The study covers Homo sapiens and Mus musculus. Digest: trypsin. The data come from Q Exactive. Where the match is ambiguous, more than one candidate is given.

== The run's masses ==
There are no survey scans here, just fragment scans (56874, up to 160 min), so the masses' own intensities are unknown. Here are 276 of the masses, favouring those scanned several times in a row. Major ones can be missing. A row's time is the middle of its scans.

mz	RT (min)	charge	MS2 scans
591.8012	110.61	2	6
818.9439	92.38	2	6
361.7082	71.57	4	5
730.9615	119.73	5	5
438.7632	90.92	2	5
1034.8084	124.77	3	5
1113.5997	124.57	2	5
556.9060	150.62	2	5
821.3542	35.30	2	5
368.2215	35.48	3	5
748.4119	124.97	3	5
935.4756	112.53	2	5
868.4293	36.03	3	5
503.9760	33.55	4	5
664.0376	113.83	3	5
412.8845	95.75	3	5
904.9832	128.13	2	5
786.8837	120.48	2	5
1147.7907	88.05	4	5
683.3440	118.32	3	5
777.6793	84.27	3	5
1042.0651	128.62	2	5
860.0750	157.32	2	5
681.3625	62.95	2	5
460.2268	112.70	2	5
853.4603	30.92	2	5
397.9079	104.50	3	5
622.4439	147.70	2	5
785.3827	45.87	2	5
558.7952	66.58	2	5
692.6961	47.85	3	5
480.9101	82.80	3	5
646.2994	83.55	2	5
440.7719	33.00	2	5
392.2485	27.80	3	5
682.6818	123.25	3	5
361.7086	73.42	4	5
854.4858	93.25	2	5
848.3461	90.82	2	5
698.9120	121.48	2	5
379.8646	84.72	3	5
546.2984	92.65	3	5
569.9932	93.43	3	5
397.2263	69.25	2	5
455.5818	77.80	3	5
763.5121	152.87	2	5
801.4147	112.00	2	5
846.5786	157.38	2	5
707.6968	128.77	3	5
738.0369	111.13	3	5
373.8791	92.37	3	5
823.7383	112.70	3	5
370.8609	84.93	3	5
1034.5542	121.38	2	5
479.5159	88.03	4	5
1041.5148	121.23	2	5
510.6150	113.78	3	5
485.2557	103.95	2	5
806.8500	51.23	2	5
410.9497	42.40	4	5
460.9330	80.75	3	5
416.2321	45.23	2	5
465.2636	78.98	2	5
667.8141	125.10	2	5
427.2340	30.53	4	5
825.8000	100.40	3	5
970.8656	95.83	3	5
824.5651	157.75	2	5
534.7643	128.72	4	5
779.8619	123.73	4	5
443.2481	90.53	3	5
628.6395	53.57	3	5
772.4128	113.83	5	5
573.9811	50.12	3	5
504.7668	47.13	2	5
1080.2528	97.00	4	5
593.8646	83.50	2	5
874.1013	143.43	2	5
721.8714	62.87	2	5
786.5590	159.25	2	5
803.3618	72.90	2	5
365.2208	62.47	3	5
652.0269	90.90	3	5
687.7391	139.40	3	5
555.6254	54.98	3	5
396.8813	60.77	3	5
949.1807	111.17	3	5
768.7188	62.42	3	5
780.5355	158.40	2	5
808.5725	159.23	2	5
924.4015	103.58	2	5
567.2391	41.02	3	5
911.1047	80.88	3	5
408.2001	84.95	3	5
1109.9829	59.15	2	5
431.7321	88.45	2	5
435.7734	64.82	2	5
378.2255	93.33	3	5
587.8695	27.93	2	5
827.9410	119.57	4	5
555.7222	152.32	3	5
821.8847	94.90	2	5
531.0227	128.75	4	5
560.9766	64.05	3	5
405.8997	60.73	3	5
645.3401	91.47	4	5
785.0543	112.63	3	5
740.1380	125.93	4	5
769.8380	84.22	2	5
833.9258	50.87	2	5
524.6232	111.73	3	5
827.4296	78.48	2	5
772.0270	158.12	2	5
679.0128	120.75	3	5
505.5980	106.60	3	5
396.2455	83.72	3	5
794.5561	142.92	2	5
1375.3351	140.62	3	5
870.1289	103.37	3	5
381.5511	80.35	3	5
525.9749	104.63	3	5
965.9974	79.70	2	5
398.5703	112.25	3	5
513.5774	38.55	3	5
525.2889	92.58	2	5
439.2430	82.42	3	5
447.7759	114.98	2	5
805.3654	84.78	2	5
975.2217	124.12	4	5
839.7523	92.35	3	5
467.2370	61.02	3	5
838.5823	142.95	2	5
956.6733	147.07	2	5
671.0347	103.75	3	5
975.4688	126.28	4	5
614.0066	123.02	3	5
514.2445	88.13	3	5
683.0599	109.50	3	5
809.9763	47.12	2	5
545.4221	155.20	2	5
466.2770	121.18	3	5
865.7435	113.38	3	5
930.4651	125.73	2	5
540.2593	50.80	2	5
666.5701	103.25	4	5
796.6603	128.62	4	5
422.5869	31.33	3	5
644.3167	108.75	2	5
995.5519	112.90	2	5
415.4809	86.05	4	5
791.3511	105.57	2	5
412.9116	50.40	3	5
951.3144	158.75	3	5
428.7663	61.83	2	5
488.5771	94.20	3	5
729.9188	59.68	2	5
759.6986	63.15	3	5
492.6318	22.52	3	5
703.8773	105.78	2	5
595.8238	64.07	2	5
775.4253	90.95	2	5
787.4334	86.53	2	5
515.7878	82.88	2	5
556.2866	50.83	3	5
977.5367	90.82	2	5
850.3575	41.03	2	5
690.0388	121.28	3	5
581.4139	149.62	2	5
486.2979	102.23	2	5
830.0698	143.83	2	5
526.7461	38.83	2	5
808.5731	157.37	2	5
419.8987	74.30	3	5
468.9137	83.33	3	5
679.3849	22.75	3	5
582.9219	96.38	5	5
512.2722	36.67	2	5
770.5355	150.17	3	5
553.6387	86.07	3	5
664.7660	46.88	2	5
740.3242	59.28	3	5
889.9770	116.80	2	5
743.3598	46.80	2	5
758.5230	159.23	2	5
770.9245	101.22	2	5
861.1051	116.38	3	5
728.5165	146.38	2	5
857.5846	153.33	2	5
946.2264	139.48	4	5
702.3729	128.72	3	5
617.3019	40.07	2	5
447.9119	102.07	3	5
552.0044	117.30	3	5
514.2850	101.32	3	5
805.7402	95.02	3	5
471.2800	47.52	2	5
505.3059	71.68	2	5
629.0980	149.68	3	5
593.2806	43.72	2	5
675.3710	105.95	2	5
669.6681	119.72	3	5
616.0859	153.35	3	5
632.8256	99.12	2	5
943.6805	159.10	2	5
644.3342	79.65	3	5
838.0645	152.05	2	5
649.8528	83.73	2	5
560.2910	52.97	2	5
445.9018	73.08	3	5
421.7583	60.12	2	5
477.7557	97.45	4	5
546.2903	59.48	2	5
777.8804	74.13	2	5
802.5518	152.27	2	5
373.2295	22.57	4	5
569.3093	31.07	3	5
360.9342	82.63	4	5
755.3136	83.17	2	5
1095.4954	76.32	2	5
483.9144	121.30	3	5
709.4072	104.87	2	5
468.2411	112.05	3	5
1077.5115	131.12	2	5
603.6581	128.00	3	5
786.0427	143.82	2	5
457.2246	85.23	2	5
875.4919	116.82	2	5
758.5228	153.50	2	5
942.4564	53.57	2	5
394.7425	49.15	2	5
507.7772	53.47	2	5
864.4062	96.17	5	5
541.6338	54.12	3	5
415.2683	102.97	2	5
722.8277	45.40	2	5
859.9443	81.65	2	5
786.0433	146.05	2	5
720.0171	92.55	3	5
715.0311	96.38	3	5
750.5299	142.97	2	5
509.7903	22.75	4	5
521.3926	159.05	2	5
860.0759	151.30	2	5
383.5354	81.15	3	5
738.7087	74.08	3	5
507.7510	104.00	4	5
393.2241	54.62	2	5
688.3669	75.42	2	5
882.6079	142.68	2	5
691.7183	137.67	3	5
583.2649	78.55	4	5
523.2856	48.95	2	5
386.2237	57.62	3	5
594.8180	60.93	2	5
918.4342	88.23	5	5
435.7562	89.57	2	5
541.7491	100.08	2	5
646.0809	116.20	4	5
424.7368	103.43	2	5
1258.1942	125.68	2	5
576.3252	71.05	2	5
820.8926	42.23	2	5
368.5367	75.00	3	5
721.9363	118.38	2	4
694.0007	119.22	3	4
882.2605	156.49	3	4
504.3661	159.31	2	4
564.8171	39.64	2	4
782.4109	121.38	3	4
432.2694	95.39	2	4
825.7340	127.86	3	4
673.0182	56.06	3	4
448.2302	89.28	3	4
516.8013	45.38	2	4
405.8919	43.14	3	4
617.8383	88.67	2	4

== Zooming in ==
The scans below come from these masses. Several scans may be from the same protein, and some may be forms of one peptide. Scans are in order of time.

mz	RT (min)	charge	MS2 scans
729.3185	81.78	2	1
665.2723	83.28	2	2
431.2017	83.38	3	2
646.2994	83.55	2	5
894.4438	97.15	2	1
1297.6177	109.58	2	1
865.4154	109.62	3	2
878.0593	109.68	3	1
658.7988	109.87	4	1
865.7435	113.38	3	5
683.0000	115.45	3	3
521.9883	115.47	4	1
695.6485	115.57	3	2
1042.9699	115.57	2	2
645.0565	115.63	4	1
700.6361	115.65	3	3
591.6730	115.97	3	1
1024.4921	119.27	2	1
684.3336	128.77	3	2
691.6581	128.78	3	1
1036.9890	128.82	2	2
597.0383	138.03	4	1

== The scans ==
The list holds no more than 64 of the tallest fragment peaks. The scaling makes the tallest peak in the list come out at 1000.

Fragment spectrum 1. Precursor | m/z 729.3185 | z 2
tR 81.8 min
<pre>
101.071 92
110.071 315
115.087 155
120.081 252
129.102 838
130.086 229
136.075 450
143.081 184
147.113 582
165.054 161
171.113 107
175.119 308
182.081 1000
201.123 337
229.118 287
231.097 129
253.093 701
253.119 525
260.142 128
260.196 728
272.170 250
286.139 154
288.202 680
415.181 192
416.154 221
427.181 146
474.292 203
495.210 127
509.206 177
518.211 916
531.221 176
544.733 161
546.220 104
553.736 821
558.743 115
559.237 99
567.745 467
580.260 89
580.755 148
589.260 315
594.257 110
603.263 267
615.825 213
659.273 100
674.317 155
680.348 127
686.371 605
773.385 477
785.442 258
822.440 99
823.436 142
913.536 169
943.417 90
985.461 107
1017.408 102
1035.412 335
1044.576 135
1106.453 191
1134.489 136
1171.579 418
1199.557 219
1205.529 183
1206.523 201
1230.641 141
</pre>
Interpreted peaks:
182.081: y1
253.119: y2
253.093: b2
416.154: b3
659.273: b5
1035.412: b9
518.211: b9²⁺
1134.489: b10
567.745: b10²⁺
1205.529: b11
603.263: b11²⁺
1017.408: b9-H2O
509.206: b9-H2O²⁺
558.743: b10-H2O²⁺
559.237: b10-NH3²⁺
594.257: b11-H2O²⁺
286.139: internal-DVA
110.071: imm H
120.081: imm F
136.075: imm Y
1206.523: b11 13C
Proposed peptide: DHYKDFGGDVAAY (very high, 99%)
Protein: Clustered mitochondria protein homolog (CLUH, O75153)

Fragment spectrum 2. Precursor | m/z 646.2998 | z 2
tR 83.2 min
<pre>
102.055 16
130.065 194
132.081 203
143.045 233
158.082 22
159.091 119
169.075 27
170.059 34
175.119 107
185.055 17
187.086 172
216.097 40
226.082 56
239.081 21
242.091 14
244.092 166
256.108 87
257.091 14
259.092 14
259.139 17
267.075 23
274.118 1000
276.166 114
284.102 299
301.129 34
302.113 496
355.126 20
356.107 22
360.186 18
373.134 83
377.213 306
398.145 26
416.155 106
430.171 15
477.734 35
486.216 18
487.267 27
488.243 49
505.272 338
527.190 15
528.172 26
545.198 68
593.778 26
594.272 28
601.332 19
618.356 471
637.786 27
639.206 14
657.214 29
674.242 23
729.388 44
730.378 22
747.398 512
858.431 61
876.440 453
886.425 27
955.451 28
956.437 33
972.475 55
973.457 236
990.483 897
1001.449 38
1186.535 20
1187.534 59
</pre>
Interpreted peaks:
175.119: y1
276.166: y2
377.213: y3
505.272: y4
618.356: y5
747.398: y6
876.440: y7
990.483: y8
302.113: b2
416.155: b3
545.198: b4
674.242: b5
259.139: y2-NH3
360.186: y3-NH3
488.243: y4-NH3
601.332: y5-NH3
729.388: y6-H2O
730.378: y6-NH3
858.431: y7-H2O
972.475: y8-H2O
973.457: y8-NH3
284.102: b2-H2O
398.145: b3-H2O
527.190: b4-H2O
528.172: b4-NH3
657.214: b5-NH3
274.118: a2
637.786: precursor-NH3²⁺
216.097: internal-NE-CO
226.082: internal-NE-H2O
244.092: internal-NE
259.092: internal-EE
301.129: internal-WN
355.126: internal-NEE-H2O
373.134: internal-NEE
430.171: internal-WNE
486.216: internal-NEEL
102.055: imm E
159.091: imm W
Proposed peptide: DWNEELQTTR (very high, 99%)
Protein: Clustered mitochondria protein homolog (CLUH, O75153)

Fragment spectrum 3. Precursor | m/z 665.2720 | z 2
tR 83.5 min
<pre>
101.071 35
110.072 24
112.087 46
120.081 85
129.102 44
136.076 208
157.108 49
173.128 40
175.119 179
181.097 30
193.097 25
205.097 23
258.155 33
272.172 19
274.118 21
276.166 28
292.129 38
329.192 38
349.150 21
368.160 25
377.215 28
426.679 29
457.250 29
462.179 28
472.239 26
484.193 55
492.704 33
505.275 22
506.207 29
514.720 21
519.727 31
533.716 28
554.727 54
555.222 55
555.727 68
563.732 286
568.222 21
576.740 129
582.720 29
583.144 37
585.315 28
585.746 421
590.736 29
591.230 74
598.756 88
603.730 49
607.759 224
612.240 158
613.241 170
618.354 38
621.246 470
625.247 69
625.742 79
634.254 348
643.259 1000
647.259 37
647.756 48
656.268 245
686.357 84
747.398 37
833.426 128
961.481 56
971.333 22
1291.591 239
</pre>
Interpreted peaks: -
Proposed peptide: no peptide assigned

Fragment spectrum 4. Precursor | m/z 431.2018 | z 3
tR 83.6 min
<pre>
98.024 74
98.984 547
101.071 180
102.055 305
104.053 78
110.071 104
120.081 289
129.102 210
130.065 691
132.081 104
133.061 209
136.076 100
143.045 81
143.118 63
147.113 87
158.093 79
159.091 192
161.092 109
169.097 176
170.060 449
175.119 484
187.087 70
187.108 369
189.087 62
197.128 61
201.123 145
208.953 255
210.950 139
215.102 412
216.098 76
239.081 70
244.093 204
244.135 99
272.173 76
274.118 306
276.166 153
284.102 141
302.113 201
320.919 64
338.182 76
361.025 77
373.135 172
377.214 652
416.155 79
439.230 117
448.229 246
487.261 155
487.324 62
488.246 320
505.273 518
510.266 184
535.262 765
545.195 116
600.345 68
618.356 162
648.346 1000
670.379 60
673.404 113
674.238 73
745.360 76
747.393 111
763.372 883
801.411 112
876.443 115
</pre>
The same neutral mass as scan 2, in a different charge state and at about the same time. The peaks in common include scan 2's b5, y1, y2, y3, y4, y5, y6 and y7.
Interpreted peaks:
175.119: y1
276.166: y2
377.214: y3
505.273: y4
618.356: y5
747.393: y6
876.443: y7
302.113: b2
416.155: b3
545.195: b4
674.238: b5
158.093: y1-NH3
487.261: y4-H2O
488.246: y4-NH3
244.135: y4-H2O²⁺
600.345: y5-H2O
284.102: b2-H2O
274.118: a2
373.135: internal-NEE
101.071: imm Q
102.055: imm E
159.091: imm W
Proposed peptide: DWNEELQTTR (very high, 99%)
Protein: Clustered mitochondria protein homolog (CLUH, O75153)

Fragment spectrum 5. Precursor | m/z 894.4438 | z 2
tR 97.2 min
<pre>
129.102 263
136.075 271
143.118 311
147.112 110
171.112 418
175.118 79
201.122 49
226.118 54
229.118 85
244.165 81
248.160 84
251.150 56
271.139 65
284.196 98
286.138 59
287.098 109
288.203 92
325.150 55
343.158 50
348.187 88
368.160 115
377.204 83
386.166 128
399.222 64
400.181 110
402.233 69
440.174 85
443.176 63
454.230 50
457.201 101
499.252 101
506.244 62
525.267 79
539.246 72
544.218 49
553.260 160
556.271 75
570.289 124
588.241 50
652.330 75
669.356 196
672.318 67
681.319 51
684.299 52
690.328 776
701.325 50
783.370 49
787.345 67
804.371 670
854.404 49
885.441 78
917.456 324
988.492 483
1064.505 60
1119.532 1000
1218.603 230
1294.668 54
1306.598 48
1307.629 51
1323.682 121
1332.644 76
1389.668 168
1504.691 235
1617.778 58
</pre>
Interpreted peaks:
147.112: y1
248.160: y2
377.204: y3
506.244: y4
690.328: y6
804.371: y7
917.456: y8
988.492: y9
1119.532: y10
1218.603: y11
1332.644: y12
1389.668: y13
1504.691: y14
1617.778: y15
171.112: b2
284.196: b3
399.222: b4
570.289: b6
669.356: b7
129.102: y1-H2O
672.318: y6-H2O
787.345: y7-NH3
553.260: b6-NH3
652.330: b7-NH3
783.370: b8-NH3
854.404: b9-NH3
143.118: a2
885.441: precursor-H2O²⁺
201.122: internal-ID-CO
229.118: internal-ID
271.139: internal-GNV
286.138: internal-IDG
287.098: internal-DGN
386.166: internal-DGNV
400.181: internal-IDGN
443.176: internal-PSEE
Proposed peptide: AVIDGNVMAINPSEETK (very high, 99%)
Protein: Clustered mitochondria protein homolog (CLUH, O75153)

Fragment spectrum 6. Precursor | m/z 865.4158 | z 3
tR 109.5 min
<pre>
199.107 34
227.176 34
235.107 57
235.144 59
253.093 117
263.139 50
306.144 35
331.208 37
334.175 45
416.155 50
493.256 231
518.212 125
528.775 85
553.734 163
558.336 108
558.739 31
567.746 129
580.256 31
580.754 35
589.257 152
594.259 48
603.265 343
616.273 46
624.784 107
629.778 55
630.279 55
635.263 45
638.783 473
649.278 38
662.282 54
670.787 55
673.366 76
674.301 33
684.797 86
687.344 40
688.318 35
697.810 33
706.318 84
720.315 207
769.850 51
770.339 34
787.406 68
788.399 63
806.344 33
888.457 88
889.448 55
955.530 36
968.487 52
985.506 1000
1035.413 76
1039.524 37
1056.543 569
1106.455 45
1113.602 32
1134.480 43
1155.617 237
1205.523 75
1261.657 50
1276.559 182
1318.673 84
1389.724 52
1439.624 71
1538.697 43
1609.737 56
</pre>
Compared with scan 1, the neutral mass is about 1136.60 Da heavier. Shared peaks include scan 1's b2, b3, b9, b9²⁺, b10, b10²⁺, b11 and b11²⁺. Moved by the same mass: that scan's y1 to 1318.673 (y12 here), y2 to 1389.724 (y13 here).
Interpreted peaks:
331.208: y3
558.336: y5
673.366: y6
787.406: y7
888.457: y8
985.506: y9
493.256: y9²⁺
1056.543: y10
528.775: y10²⁺
1155.617: y11
1318.673: y12
1389.724: y13
968.487: y19²⁺
253.093: b2
416.155: b3
806.344: b6
1035.413: b9
518.212: b9²⁺
1134.480: b10
567.746: b10²⁺
1205.523: b11
603.265: b11²⁺
1276.559: b12
638.783: b12²⁺
1439.624: b13
720.315: b13²⁺
1538.697: b14
769.850: b14²⁺
1609.737: b15
1039.524: y10-NH3
558.739: b10-H2O²⁺
594.259: b11-H2O²⁺
629.778: b12-H2O²⁺
199.107: internal-PT
235.107: internal-AY
235.144: internal-YV-CO
263.139: internal-YV
306.144: internal-AAY
334.175: internal-AYV
630.279: b12-H2O²⁺ 13C
Proposed peptide: DHYKDFGGDVAAYVAPTNDLNGVR (very high, 99%)
Protein: Clustered mitochondria protein homolog (CLUH, O75153)

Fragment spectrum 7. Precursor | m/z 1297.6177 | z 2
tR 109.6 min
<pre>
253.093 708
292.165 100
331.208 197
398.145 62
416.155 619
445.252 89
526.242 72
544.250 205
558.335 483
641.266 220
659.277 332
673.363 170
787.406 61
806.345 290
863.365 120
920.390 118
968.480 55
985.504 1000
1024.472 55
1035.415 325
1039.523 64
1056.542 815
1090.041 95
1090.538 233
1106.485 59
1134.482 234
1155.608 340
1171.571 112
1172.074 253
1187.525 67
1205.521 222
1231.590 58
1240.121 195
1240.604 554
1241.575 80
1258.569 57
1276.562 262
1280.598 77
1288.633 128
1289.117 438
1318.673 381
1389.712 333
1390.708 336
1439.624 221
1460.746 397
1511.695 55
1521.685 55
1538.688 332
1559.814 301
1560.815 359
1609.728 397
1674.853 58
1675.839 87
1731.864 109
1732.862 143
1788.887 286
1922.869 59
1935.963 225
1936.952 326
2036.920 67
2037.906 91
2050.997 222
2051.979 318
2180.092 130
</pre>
Same neutral mass as scan 6, at another charge and at about the same time. The peaks in common include scan 6's y6, y7, y9, y10, y11, y12, y13 and y19²⁺.
Interpreted peaks:
331.208: y3
445.252: y4
558.335: y5
673.363: y6
787.406: y7
985.504: y9
1056.542: y10
1155.608: y11
1318.673: y12
1389.712: y13
1460.746: y14
1559.814: y15
1674.853: y16
1731.864: y17
1788.887: y18
1935.963: y19
968.480: y19²⁺
2050.997: y20
1090.041: y21²⁺
1171.571: y22²⁺
253.093: b2
416.155: b3
544.250: b4
659.277: b5
806.345: b6
863.365: b7
920.390: b8
1035.415: b9
1134.482: b10
1205.521: b11
1276.562: b12
1439.624: b13
1538.688: b14
1609.728: b15
1039.523: y10-NH3
1231.590: y23-NH3²⁺
398.145: b3-H2O
526.242: b4-H2O
641.266: b5-H2O
1106.485: a10
292.165: internal-YK
1090.538: y21²⁺ 13C
1172.074: y22²⁺ 13C
1390.708: y13 13C
1560.815: y15 13C
1732.862: y17 13C
1936.952: y19 13C
Proposed peptide: DHYKDFGGDVAAYVAPTNDLNGVR (very high, 99%)
Protein: Clustered mitochondria protein homolog (CLUH, O75153)

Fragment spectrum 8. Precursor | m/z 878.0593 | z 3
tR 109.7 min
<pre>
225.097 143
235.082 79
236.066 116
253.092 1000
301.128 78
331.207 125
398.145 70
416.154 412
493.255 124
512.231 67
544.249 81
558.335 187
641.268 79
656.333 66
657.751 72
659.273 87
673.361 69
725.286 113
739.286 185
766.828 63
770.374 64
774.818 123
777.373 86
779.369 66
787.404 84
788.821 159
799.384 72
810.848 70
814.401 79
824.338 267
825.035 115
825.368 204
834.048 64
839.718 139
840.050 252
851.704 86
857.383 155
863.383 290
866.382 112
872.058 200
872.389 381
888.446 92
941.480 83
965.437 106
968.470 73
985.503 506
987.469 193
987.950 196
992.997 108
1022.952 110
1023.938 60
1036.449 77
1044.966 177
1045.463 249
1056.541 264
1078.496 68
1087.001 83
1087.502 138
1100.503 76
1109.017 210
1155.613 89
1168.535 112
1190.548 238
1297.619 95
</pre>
Compared with scan 6, this peptide measures about 37.93 Da heavier. Shared peaks include that scan's y5, y6, y7, y8, y9, y9²⁺, y10 and y11. Shifted by that mass, divided by the ion's charge: scan 6's b12²⁺ to 657.751, b13²⁺ to 739.286, b14²⁺ to 788.821.
Interpreted peaks:
331.207: y3
558.335: y5
673.361: y6
787.404: y7
888.446: y8
985.503: y9
493.255: y9²⁺
1056.541: y10
1155.613: y11
1044.966: y20²⁺
1109.017: y21²⁺
1190.548: y22²⁺
839.718: y23³⁺
253.092: b2
416.154: b3
544.249: b4
659.273: b5
657.751: b12²⁺
739.286: b13²⁺
788.821: b14²⁺
824.338: b15²⁺
656.333: y6-NH3
770.374: y7-NH3
968.470: y9-NH3
1036.449: y20-NH3²⁺
1100.503: y21-NH3²⁺
235.082: b2-H2O
398.145: b3-H2O
641.268: b5-H2O
225.097: a2
872.058: precursor-H2O³⁺
872.389: precursor-NH3³⁺
301.128: internal-HY
840.050: y23³⁺ 13C
1045.463: y20²⁺ 13C
Proposed peptide: DHYKDFGGDVAAYVAPTNDLNGVR, carrying a calcium ion in place of two protons (+37.947 Da) at an undetermined site (high, 90%)
Protein: Clustered mitochondria protein homolog (CLUH, O75153)

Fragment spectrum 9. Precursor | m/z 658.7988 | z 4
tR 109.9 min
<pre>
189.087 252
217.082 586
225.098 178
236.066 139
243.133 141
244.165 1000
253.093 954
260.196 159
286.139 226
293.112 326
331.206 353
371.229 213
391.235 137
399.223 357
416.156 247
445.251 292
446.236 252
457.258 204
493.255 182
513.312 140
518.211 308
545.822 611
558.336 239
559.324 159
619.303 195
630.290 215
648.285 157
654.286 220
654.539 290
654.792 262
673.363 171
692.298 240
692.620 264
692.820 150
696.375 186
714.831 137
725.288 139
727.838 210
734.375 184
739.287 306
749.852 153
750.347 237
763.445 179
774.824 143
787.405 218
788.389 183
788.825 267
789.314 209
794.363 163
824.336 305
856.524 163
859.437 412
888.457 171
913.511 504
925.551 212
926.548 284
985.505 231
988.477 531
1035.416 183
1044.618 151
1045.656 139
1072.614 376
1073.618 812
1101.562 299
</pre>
The same neutral mass and time as scan 8, whose b15²⁺, y3, y5, y6, y7, y8, y9 and y9²⁺ are here too. So this is probably the same peptide, though this scan can't settle it alone.
Interpreted peaks: -
Proposed peptide: unidentified

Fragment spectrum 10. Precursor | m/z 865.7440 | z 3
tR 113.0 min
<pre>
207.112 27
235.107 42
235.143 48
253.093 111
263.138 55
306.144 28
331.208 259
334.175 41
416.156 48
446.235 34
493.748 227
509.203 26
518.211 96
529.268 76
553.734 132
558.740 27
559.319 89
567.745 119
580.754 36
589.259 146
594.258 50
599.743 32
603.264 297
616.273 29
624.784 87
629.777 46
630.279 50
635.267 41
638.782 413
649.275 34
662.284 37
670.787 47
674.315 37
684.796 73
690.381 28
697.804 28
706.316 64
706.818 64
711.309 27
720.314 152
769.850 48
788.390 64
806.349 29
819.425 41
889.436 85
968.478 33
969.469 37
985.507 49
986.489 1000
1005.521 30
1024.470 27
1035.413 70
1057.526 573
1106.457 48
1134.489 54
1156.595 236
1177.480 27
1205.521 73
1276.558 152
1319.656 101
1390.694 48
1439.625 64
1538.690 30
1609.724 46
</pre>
Against scan 6, this peptide measures about 0.98 Da heavier. Recurring here: that scan's b12, b12²⁺, b13, b13²⁺, b14, b14²⁺, b15 and y3. Moved by the same mass, divided by the ion's charge: scan 6's y5 to 559.319, y7 to 788.390, y8 to 889.436, y9 to 986.489, y9²⁺ to 493.748.
Interpreted peaks:
331.208: y3
446.235: y4
559.319: y5
788.390: y7
889.436: y8
986.489: y9
493.748: y9²⁺
1057.526: y10
529.268: y10²⁺
1156.595: y11
1319.656: y12
1390.694: y13
253.093: b2
416.156: b3
806.349: b6
1035.413: b9
518.211: b9²⁺
1134.489: b10
567.745: b10²⁺
1205.521: b11
603.264: b11²⁺
1276.558: b12
638.782: b12²⁺
1439.625: b13
720.314: b13²⁺
1538.690: b14
769.850: b14²⁺
1609.724: b15
968.478: y9-H2O
969.469: y9-NH3
509.203: b9-H2O²⁺
558.740: b10-H2O²⁺
594.258: b11-H2O²⁺
629.777: b12-H2O²⁺
711.309: b13-H2O²⁺
207.112: internal-AY-CO
235.107: internal-AY
235.143: internal-YV-CO
263.138: internal-YV
306.144: internal-AAY
334.175: internal-AYV
630.279: b12-H2O²⁺ 13C
Proposed peptide: DHYKDFGGDVAAYVAPTNDLN[+0.9840]GVR (very high, 99%)
Protein: Clustered mitochondria protein homolog (CLUH, O75153)

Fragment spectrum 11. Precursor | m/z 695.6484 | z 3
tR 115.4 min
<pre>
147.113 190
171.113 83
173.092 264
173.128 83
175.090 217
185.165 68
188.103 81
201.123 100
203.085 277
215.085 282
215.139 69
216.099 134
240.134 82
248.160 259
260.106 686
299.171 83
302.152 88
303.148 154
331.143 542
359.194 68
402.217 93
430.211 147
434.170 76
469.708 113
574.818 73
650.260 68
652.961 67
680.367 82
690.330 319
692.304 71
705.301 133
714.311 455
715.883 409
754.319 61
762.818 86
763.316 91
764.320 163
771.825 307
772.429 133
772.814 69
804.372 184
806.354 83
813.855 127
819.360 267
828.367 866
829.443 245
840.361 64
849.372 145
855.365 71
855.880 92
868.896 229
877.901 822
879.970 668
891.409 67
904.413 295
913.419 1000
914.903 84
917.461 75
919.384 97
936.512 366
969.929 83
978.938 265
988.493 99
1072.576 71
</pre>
Compared with scan 5, the neutral mass is about 297.05 Da heavier. Shared peaks include that scan's y1, y2, y6, y7, y8 and y9.
Interpreted peaks:
147.113: y1
248.160: y2
690.330: y6
804.372: y7
917.461: y8
988.493: y9
771.825: y14²⁺
828.367: y15²⁺
877.901: y16²⁺
913.419: y17²⁺
978.938: y18²⁺
652.961: y18³⁺
260.106: b3
331.143: b4
430.211: b5
359.194: y3-H2O
762.818: y14-H2O²⁺
763.316: y14-NH3²⁺
819.360: y15-H2O²⁺
868.896: y16-H2O²⁺
904.413: y17-H2O²⁺
969.929: y18-H2O²⁺
303.148: a4
402.217: a5
171.113: internal-AV
175.090: internal-AM-CO
203.085: internal-AM
299.171: internal-AIN
302.152: internal-MAV
Proposed peptide: GAMAVIDGNVMAINPSEETK + a calcium ion in place of two protons (+37.947 Da) (site open) (high, 90%)
Protein: Clustered mitochondria protein homolog (CLUH, O75153)

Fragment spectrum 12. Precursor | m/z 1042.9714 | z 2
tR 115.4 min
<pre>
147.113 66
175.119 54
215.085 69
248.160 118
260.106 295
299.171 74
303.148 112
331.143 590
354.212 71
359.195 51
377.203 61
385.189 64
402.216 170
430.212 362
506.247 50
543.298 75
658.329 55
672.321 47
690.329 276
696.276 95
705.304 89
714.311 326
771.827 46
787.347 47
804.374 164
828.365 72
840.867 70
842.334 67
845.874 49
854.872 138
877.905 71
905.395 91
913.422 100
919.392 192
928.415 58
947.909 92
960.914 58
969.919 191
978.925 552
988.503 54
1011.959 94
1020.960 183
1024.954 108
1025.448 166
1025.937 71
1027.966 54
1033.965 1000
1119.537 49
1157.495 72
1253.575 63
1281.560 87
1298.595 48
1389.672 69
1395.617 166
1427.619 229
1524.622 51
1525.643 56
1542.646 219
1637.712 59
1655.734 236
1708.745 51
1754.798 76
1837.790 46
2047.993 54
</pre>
Same neutral mass as scan 11, at another charge and at about the same time. A modification may sit on another residue here, which would move the fragments between the two sites. The peaks in common include that scan's y2, y6, y7, y9, y14²⁺, y15²⁺, y16²⁺ and y17²⁺.
Interpreted peaks:
147.113: y1
248.160: y2
377.203: y3
506.247: y4
690.329: y6
804.374: y7
988.503: y9
1119.537: y10
1389.672: y13
1542.646: y14
771.827: y14²⁺
1655.734: y15
828.365: y15²⁺
1754.798: y16
877.905: y16²⁺
913.422: y17²⁺
260.106: b3
331.143: b4
430.212: b5
543.298: b6
696.276: b7
1281.560: b13
1395.617: b14
1708.745: b17
1837.790: b18
359.195: y3-H2O
672.321: y6-H2O
787.347: y7-NH3
1524.622: y14-H2O
1637.712: y15-H2O
303.148: a4
402.216: a5
1253.575: a13
1033.965: precursor-H2O²⁺
299.171: internal-AIN
Proposed peptide: GAMAVIDGNVMAINPSEETK with a potassium ion in place of a proton (+37.956 Da); the site is not settled (high, 90%)
Protein: Clustered mitochondria protein homolog (CLUH, O75153)

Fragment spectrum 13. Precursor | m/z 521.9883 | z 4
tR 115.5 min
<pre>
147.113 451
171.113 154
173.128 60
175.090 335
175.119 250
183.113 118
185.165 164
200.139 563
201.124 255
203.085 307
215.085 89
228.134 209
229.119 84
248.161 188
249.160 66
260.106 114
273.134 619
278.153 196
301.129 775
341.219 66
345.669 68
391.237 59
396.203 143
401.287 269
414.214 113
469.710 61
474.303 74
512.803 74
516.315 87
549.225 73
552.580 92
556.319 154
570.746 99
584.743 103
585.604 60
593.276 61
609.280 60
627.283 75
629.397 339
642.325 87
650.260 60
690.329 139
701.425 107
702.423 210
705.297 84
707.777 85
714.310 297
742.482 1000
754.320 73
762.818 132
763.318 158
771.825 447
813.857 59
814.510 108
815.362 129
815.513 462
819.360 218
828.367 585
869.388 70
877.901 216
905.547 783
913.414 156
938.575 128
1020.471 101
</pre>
Interpreted peaks:
147.113: y1
248.161: y2
593.276: y5
690.329: y6
345.669: y6²⁺
771.825: y14²⁺
828.367: y15²⁺
877.901: y16²⁺
913.414: y17²⁺
260.106: b3
762.818: y14-H2O²⁺
763.318: y14-NH3²⁺
819.360: y15-H2O²⁺
869.388: y16-NH3²⁺
Proposed peptide: GAMAVIDGNVMAINPSEETK with a calcium ion in place of two protons (+37.947 Da); the site is not settled (low, 40%)
Protein: Clustered mitochondria protein homolog (CLUH, O75153), if the peptide is right

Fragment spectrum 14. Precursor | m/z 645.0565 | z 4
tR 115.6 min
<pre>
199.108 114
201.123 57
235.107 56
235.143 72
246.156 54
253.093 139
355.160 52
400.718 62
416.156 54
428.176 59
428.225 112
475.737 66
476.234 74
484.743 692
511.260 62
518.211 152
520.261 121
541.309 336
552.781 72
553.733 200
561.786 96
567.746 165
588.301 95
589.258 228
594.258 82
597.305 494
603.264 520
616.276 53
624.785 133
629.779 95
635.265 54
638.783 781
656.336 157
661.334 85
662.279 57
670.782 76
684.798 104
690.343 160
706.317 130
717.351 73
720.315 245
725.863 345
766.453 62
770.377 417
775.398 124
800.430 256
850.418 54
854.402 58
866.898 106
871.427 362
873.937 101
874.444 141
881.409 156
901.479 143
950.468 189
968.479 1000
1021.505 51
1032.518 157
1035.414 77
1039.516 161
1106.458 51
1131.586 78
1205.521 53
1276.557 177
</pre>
Compared with scan 7, the neutral mass is about 17.02 Da lighter. The peaks in common include that scan's b2, b3, b9, b11 and b12. Shifted by that mass: that scan's y4 to 428.225, y5 to 541.309, y6 to 656.336, y7 to 770.377, y9 to 968.479.
Interpreted peaks:
428.225: y4
541.309: y5
656.336: y6
770.377: y7
871.427: y8
968.479: y9
484.743: y9²⁺
1039.516: y10
520.261: y10²⁺
253.093: b2
416.156: b3
1035.414: b9
518.211: b9²⁺
567.746: b10²⁺
1205.521: b11
603.264: b11²⁺
1276.557: b12
638.783: b12²⁺
720.315: b13²⁺
854.402: y8-NH3
950.468: y9-H2O
475.737: y9-H2O²⁺
476.234: y9-NH3²⁺
1021.505: y10-H2O
511.260: y10-H2O²⁺
594.258: b11-H2O²⁺
629.779: b12-H2O²⁺
199.108: internal-PT
235.107: internal-AY
428.176: internal-PTND
Proposed peptide: DHYKDFGGDVAAYVAPTNDLN[-17.0265]GVR (moderate, 70%)
Protein: Clustered mitochondria protein homolog (CLUH, O75153), if the peptide is right

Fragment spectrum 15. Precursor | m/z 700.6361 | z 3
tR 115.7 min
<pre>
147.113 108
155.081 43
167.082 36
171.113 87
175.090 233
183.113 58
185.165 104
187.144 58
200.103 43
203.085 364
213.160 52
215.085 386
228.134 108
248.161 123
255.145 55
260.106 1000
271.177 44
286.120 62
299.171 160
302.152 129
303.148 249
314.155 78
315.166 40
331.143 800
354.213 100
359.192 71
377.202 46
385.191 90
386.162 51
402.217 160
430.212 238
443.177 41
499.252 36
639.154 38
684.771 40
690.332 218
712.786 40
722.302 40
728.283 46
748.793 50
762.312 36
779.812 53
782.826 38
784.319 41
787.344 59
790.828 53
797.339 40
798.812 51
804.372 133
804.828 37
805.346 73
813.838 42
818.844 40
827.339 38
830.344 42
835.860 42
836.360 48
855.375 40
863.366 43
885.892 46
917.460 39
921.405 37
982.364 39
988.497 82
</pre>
Compared with scan 12, the neutral mass is about 14.96 Da heavier. The peaks in common include that scan's b4, b5, y1, y2, y3, y6, y7 and y9.
Interpreted peaks:
147.113: y1
248.161: y2
377.202: y3
690.332: y6
804.372: y7
917.460: y8
988.497: y9
260.106: b3
331.143: b4
430.212: b5
359.192: y3-H2O
787.344: y7-NH3
827.339: y15-NH3²⁺
303.148: a4
402.217: a5
171.113: internal-AV
175.090: internal-AM-CO
185.165: internal-VI-CO
203.085: internal-AM
213.160: internal-VI
228.134: internal-IN
299.171: internal-AIN
302.152: internal-MAV
443.177: internal-PSEE
Proposed peptide: GAMAVIDGNVMAINPSEETK with an iron(III) ion in place of three protons (+52.911 Da); the site is not settled (high, 90%)
Protein: Clustered mitochondria protein homolog (CLUH, O75153)

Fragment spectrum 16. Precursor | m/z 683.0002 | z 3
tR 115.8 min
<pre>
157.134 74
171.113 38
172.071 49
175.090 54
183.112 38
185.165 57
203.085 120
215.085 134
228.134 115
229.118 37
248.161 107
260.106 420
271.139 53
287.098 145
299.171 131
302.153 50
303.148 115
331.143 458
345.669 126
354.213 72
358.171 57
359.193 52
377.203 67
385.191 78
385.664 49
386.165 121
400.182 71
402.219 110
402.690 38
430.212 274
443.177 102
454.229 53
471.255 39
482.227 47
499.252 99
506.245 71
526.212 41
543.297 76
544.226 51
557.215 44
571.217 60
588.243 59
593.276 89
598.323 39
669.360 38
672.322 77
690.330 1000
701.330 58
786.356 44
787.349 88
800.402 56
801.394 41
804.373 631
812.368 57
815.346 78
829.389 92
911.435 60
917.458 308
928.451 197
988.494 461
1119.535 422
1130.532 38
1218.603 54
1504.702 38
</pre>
Against scan 11, this peptide measures about 37.94 Da lighter. Shared peaks include that scan's b3, b4, b5, y2, y6, y7, y8 and y9.
Interpreted peaks:
248.161: y2
377.203: y3
506.245: y4
593.276: y5
690.330: y6
345.669: y6²⁺
804.373: y7
402.690: y7²⁺
917.458: y8
988.494: y9
1119.535: y10
1218.603: y11
1504.702: y14
260.106: b3
331.143: b4
430.212: b5
543.297: b6
829.389: b9
928.451: b10
1130.532: b12
359.193: y3-H2O
672.322: y6-H2O
786.356: y7-H2O
787.349: y7-NH3
812.368: b9-NH3
911.435: b10-NH3
303.148: a4
402.219: a5
801.394: a9
171.113: internal-AV
172.071: internal-GN
175.090: internal-AM-CO
203.085: internal-AM
228.134: internal-IN
229.118: internal-ID
271.139: internal-GNV
287.098: internal-DGN
299.171: internal-AIN
302.153: internal-MAV
386.165: internal-DGNV
400.182: internal-IDGN
443.177: internal-PSEE
544.226: internal-PSEET
Proposed peptide: GAMAVIDGNVMAINPSEETK (very high, 99%)
Protein: Clustered mitochondria protein homolog (CLUH, O75153)

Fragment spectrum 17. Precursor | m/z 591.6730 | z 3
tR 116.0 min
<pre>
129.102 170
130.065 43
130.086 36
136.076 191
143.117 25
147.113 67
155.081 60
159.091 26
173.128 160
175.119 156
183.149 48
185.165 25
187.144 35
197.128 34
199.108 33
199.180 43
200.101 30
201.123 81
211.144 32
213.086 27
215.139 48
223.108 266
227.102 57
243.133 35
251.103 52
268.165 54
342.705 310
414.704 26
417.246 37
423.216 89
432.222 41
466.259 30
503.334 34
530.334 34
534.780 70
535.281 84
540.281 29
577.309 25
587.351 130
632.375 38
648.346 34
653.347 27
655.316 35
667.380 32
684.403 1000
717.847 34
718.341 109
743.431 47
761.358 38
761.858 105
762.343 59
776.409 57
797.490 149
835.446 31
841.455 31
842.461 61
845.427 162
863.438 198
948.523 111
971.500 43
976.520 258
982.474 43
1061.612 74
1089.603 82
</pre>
Interpreted peaks:
175.119: y1
417.246: y3
530.334: y4
587.351: y5
684.403: y6
342.705: y6²⁺
797.490: y7
577.309: b5
648.346: b6
776.409: b7
863.438: b8
432.222: b8²⁺
976.520: b9
1089.603: b10
667.380: y6-NH3
845.427: b8-H2O
423.216: b8-H2O²⁺
835.446: a8
948.523: a9
1061.612: a10
155.081: internal-PG
173.128: internal-VT-CO
183.149: internal-IP-CO
200.101: internal-AQ
201.123: internal-VT
211.144: internal-IP
215.139: internal-LE-CO
243.133: internal-LE
268.165: internal-IPG
136.076: imm Y
Proposed peptide: GYRVTAQSIIPGILER (very high, 99%)
Protein: Clustered mitochondria protein homolog (CLUH, O75153)

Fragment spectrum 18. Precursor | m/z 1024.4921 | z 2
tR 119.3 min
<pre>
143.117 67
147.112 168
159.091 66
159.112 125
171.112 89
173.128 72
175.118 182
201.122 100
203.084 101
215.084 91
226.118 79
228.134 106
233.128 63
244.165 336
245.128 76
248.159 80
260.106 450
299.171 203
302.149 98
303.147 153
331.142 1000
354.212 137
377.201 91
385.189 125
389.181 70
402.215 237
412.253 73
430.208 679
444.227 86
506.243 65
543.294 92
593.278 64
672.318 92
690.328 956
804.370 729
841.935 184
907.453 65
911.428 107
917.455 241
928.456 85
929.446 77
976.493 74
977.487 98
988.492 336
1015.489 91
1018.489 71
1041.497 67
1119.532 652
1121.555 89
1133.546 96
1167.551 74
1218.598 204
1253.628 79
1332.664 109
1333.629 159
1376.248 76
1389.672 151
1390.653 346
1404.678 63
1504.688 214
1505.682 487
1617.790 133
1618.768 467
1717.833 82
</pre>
Compared with scan 16, the neutral mass is about 0.99 Da heavier. Recurring here: scan 16's y4, y5, y6, y7, y8, y9, y10 and y11. Moved by the same mass: scan 16's b10 to 929.446, y14 to 1505.682.
Interpreted peaks:
147.112: y1
248.159: y2
377.201: y3
506.243: y4
593.278: y5
690.328: y6
804.370: y7
917.455: y8
988.492: y9
1119.532: y10
1218.598: y11
1333.629: y12
1390.653: y13
1505.682: y14
1618.768: y15
1717.833: y16
260.106: b3
331.142: b4
430.208: b5
543.294: b6
929.446: b10
672.318: y6-H2O
911.428: b10-H2O
303.147: a4
402.215: a5
1015.489: precursor-H2O²⁺
143.117: internal-AV-CO
171.112: internal-AV
203.084: internal-AM
228.134: internal-IN
299.171: internal-AIN
Proposed peptide: GAMAVIDGN[+0.9840]VMAINPSEETK (high, 90%) or GAMAVIDGNVMAINPSEETK picked at isotope +1 (very low, 5%)
Deamidation and a 13C precursor both add about 1 Da.
Protein: Clustered mitochondria protein homolog (CLUH, O75153)

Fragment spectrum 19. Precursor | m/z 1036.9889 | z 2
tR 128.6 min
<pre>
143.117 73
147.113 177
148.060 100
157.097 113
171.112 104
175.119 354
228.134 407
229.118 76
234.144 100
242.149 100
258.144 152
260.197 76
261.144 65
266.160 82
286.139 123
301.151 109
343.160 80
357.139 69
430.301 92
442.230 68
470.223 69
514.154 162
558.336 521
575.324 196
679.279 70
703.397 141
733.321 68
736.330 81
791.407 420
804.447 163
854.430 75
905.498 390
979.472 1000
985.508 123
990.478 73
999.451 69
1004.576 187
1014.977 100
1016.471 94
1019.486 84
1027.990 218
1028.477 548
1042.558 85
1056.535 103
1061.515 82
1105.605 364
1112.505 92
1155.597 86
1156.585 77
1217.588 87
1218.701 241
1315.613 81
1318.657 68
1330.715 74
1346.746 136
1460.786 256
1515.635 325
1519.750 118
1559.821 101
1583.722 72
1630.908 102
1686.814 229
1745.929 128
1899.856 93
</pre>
Interpreted peaks:
175.119: y1
558.336: y5
985.508: y9
1056.535: y10
1155.597: y11
1318.657: y12
1559.821: y15
514.154: b5
1515.635: b15
1027.990: precursor-H2O²⁺
1028.477: precursor-NH3²⁺
242.149: internal-VAA
286.139: internal-DVA
343.160: internal-NDL
Proposed peptide: DFGGDVAAYVAPTNDLNGVR with a sodium ion in place of a proton (+21.982 Da) (unlocalised) (low, 40%)
Protein: Clustered mitochondria protein homolog (CLUH, O75153), if the peptide is right

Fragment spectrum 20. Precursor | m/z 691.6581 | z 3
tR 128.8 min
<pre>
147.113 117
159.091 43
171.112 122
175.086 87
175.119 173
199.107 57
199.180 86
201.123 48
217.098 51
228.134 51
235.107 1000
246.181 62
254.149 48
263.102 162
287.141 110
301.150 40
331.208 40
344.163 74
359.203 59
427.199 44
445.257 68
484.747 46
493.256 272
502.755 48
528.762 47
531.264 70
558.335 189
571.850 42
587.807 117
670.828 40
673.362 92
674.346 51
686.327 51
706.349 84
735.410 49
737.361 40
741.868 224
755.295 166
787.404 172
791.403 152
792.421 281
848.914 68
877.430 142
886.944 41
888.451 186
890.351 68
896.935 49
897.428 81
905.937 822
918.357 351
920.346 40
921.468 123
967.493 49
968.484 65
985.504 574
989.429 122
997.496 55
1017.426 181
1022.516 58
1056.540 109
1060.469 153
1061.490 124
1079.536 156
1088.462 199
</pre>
Interpreted peaks: -
Proposed peptide: no reliable match

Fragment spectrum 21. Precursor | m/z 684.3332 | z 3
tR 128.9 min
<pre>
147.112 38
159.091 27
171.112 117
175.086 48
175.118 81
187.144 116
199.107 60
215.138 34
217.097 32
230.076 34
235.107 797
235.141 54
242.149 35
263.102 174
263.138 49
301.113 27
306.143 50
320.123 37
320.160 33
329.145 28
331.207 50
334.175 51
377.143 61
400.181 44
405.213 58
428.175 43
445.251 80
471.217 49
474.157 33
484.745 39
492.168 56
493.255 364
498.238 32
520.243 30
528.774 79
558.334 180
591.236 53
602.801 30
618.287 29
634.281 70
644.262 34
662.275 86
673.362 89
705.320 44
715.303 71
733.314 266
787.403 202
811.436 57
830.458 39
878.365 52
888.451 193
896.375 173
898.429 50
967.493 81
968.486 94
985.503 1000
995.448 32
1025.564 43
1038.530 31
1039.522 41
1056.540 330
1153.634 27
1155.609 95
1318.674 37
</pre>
Compared with scan 7, the neutral mass is about 543.24 Da lighter. Recurring here: that scan's y5, y6, y7, y9, y10, y11, y12 and y19²⁺. Moved by the same mass: that scan's b6 to 263.102 (b2 here), b7 to 320.123 (b3 here), b8 to 377.143 (b4 here), b9 to 492.168 (b5 here), b10 to 591.236 (b6 here).
Interpreted peaks:
175.118: y1
331.207: y3
445.251: y4
558.334: y5
673.362: y6
787.403: y7
888.451: y8
985.503: y9
493.255: y9²⁺
1056.540: y10
528.774: y10²⁺
1155.609: y11
1318.674: y12
968.486: y19²⁺
263.102: b2
320.123: b3
377.143: b4
492.168: b5
591.236: b6
662.275: b7
733.314: b8
896.375: b9
995.448: b10
967.493: y9-H2O
484.745: y9-NH3²⁺
1038.530: y10-H2O
1039.522: y10-NH3
474.157: b5-H2O
644.262: b7-H2O
715.303: b8-H2O
878.365: b9-H2O
235.107: a2
634.281: a7
705.320: a8
171.112: internal-VA
199.107: internal-PT
230.076: internal-ND
242.149: internal-VAA
263.138: internal-YV
306.143: internal-AAY
329.145: internal-GGDV
334.175: internal-AYV
400.181: internal-DLNG
405.213: internal-VAAY
428.175: internal-PTND
Proposed peptide: DFGGDVAAYVAPTNDLNGVR (very high, 99%)
Protein: Clustered mitochondria protein homolog (CLUH, O75153)

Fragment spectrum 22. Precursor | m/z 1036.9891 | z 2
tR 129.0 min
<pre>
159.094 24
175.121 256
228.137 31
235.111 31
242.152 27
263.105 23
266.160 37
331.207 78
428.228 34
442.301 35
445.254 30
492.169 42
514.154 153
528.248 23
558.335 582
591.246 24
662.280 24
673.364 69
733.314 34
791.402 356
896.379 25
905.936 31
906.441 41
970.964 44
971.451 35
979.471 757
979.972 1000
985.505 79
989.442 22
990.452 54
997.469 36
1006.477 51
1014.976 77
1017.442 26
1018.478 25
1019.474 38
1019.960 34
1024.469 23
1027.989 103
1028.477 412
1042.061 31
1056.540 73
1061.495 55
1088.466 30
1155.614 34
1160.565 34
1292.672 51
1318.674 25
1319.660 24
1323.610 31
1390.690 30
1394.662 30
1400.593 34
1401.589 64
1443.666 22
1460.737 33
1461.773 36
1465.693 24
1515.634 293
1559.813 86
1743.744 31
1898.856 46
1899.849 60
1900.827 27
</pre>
Against scan 21, this peptide measures about 21.99 Da heavier. The peaks in common include that scan's y3, y4, y5, y6, y9, y10, y11 and y12. Shifted by that mass, divided by the ion's charge: scan 21's b5 to 514.154, b10 to 1017.442, y19²⁺ to 979.471.
Interpreted peaks:
175.121: y1
331.207: y3
445.254: y4
558.335: y5
673.364: y6
985.505: y9
1056.540: y10
1155.614: y11
1318.674: y12
1460.737: y14
1559.813: y15
905.936: y18²⁺
979.471: y19²⁺
263.105: b2
514.154: b5
1017.442: b10
1088.466: b11
1400.593: b14
1515.634: b15
1898.856: b19
428.228: y4-NH3
970.964: y19-NH3²⁺
235.111: a2
1027.989: precursor-H2O²⁺
1028.477: precursor-NH3²⁺
906.441: y18²⁺ 13C
979.972: y19²⁺ 13C
1899.849: b19 13C
Proposed peptide: DFGGDVAAYVAPTNDLNGVR + a sodium ion in place of a proton (+21.982 Da) (site open) (high, 90%)
Protein: Clustered mitochondria protein homolog (CLUH, O75153)

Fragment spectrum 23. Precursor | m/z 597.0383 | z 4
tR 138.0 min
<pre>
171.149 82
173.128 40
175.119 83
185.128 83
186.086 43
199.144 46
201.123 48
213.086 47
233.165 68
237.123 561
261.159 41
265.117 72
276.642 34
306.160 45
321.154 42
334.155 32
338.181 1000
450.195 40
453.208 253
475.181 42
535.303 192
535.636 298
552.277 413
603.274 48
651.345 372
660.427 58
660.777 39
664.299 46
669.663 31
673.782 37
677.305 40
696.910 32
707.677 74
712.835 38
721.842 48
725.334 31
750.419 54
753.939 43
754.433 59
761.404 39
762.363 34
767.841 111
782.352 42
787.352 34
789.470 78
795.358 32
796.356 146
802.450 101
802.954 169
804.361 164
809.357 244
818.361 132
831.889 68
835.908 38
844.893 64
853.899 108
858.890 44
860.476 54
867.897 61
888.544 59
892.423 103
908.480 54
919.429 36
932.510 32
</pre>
Interpreted peaks:
175.119: y1
338.181: y2
453.208: y3
552.277: y4
276.642: y4²⁺
651.345: y5
750.419: y6
908.480: y8
265.117: b2
450.195: b4
664.299: b6
321.154: y2-NH3
237.123: a2
171.149: internal-VV-CO
173.128: internal-TV-CO
186.086: internal-NA
199.144: internal-VV
201.123: internal-TV
Proposed peptide: TYNAVDVEGLYTLGTVVVDYR, carrying a calcium ion in place of two protons (+37.947 Da) at an undetermined site (high, 90%)
Protein: Clustered mitochondria protein homolog (CLUH, O75153)

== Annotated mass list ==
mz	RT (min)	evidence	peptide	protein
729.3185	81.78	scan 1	DHYKDFGGDVAAY	CLUH
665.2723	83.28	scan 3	no label	-
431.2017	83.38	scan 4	DWNEELQTTR	CLUH
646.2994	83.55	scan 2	DWNEELQTTR	CLUH
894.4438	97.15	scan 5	AVIDGNVMAINPSEETK	CLUH
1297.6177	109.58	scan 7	DHYKDFGGDVAAYVAPTNDLNGVR	CLUH
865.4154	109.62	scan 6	DHYKDFGGDVAAYVAPTNDLNGVR	CLUH
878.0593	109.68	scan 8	DHYKDFGGDVAAYVAPTNDLNGVR + a calcium ion in place of two protons (+37.947 Da) (site open)	CLUH
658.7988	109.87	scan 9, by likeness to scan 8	DHYKDFGGDVAAYVAPTNDLNGVR + a calcium ion in place of two protons (+37.947 Da) (site open)	CLUH
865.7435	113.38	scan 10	DHYKDFGGDVAAYVAPTNDLN[+0.9840]GVR	CLUH
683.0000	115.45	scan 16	GAMAVIDGNVMAINPSEETK	CLUH
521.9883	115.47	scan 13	GAMAVIDGNVMAINPSEETK, carrying a calcium ion in place of two protons (+37.947 Da) at an undetermined site (only a guess)	CLUH, if the peptide is right
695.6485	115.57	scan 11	GAMAVIDGNVMAINPSEETK + a calcium ion in place of two protons (+37.947 Da) (site open)	CLUH
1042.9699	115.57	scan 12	GAMAVIDGNVMAINPSEETK and a potassium ion in place of a proton (+37.956 Da), position not fixed by the fragments	CLUH
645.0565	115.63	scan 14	DHYKDFGGDVAAYVAPTNDLN[-17.0265]GVR (uncertain)	CLUH, if the peptide is right
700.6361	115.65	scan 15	GAMAVIDGNVMAINPSEETK, carrying an iron(III) ion in place of three protons (+52.911 Da) at an undetermined site	CLUH
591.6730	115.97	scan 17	GYRVTAQSIIPGILER	CLUH
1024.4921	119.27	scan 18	GAMAVIDGN[+0.9840]VMAINPSEETK	CLUH
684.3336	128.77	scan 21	DFGGDVAAYVAPTNDLNGVR	CLUH
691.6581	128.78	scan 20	no label	-
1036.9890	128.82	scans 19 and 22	DFGGDVAAYVAPTNDLNGVR and a sodium ion in place of a proton (+21.982 Da), position not fixed by the fragments	CLUH
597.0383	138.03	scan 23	TYNAVDVEGLYTLGTVVVDYR with a calcium ion in place of two protons (+37.947 Da) (unlocalised)	CLUH

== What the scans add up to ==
- Scans 1, 2, 4, 5, 6, 7, 8, 10, 11, 12, 15, 16, 17, 18, 21, 22 and 23: 8 peptides of Clustered mitochondria protein homolog (CLUH, O75153). These scans cover residues 356-365, 396-415 and 434-494 of its 1309 residues. Scans 13, 14 and 19 may belong here too.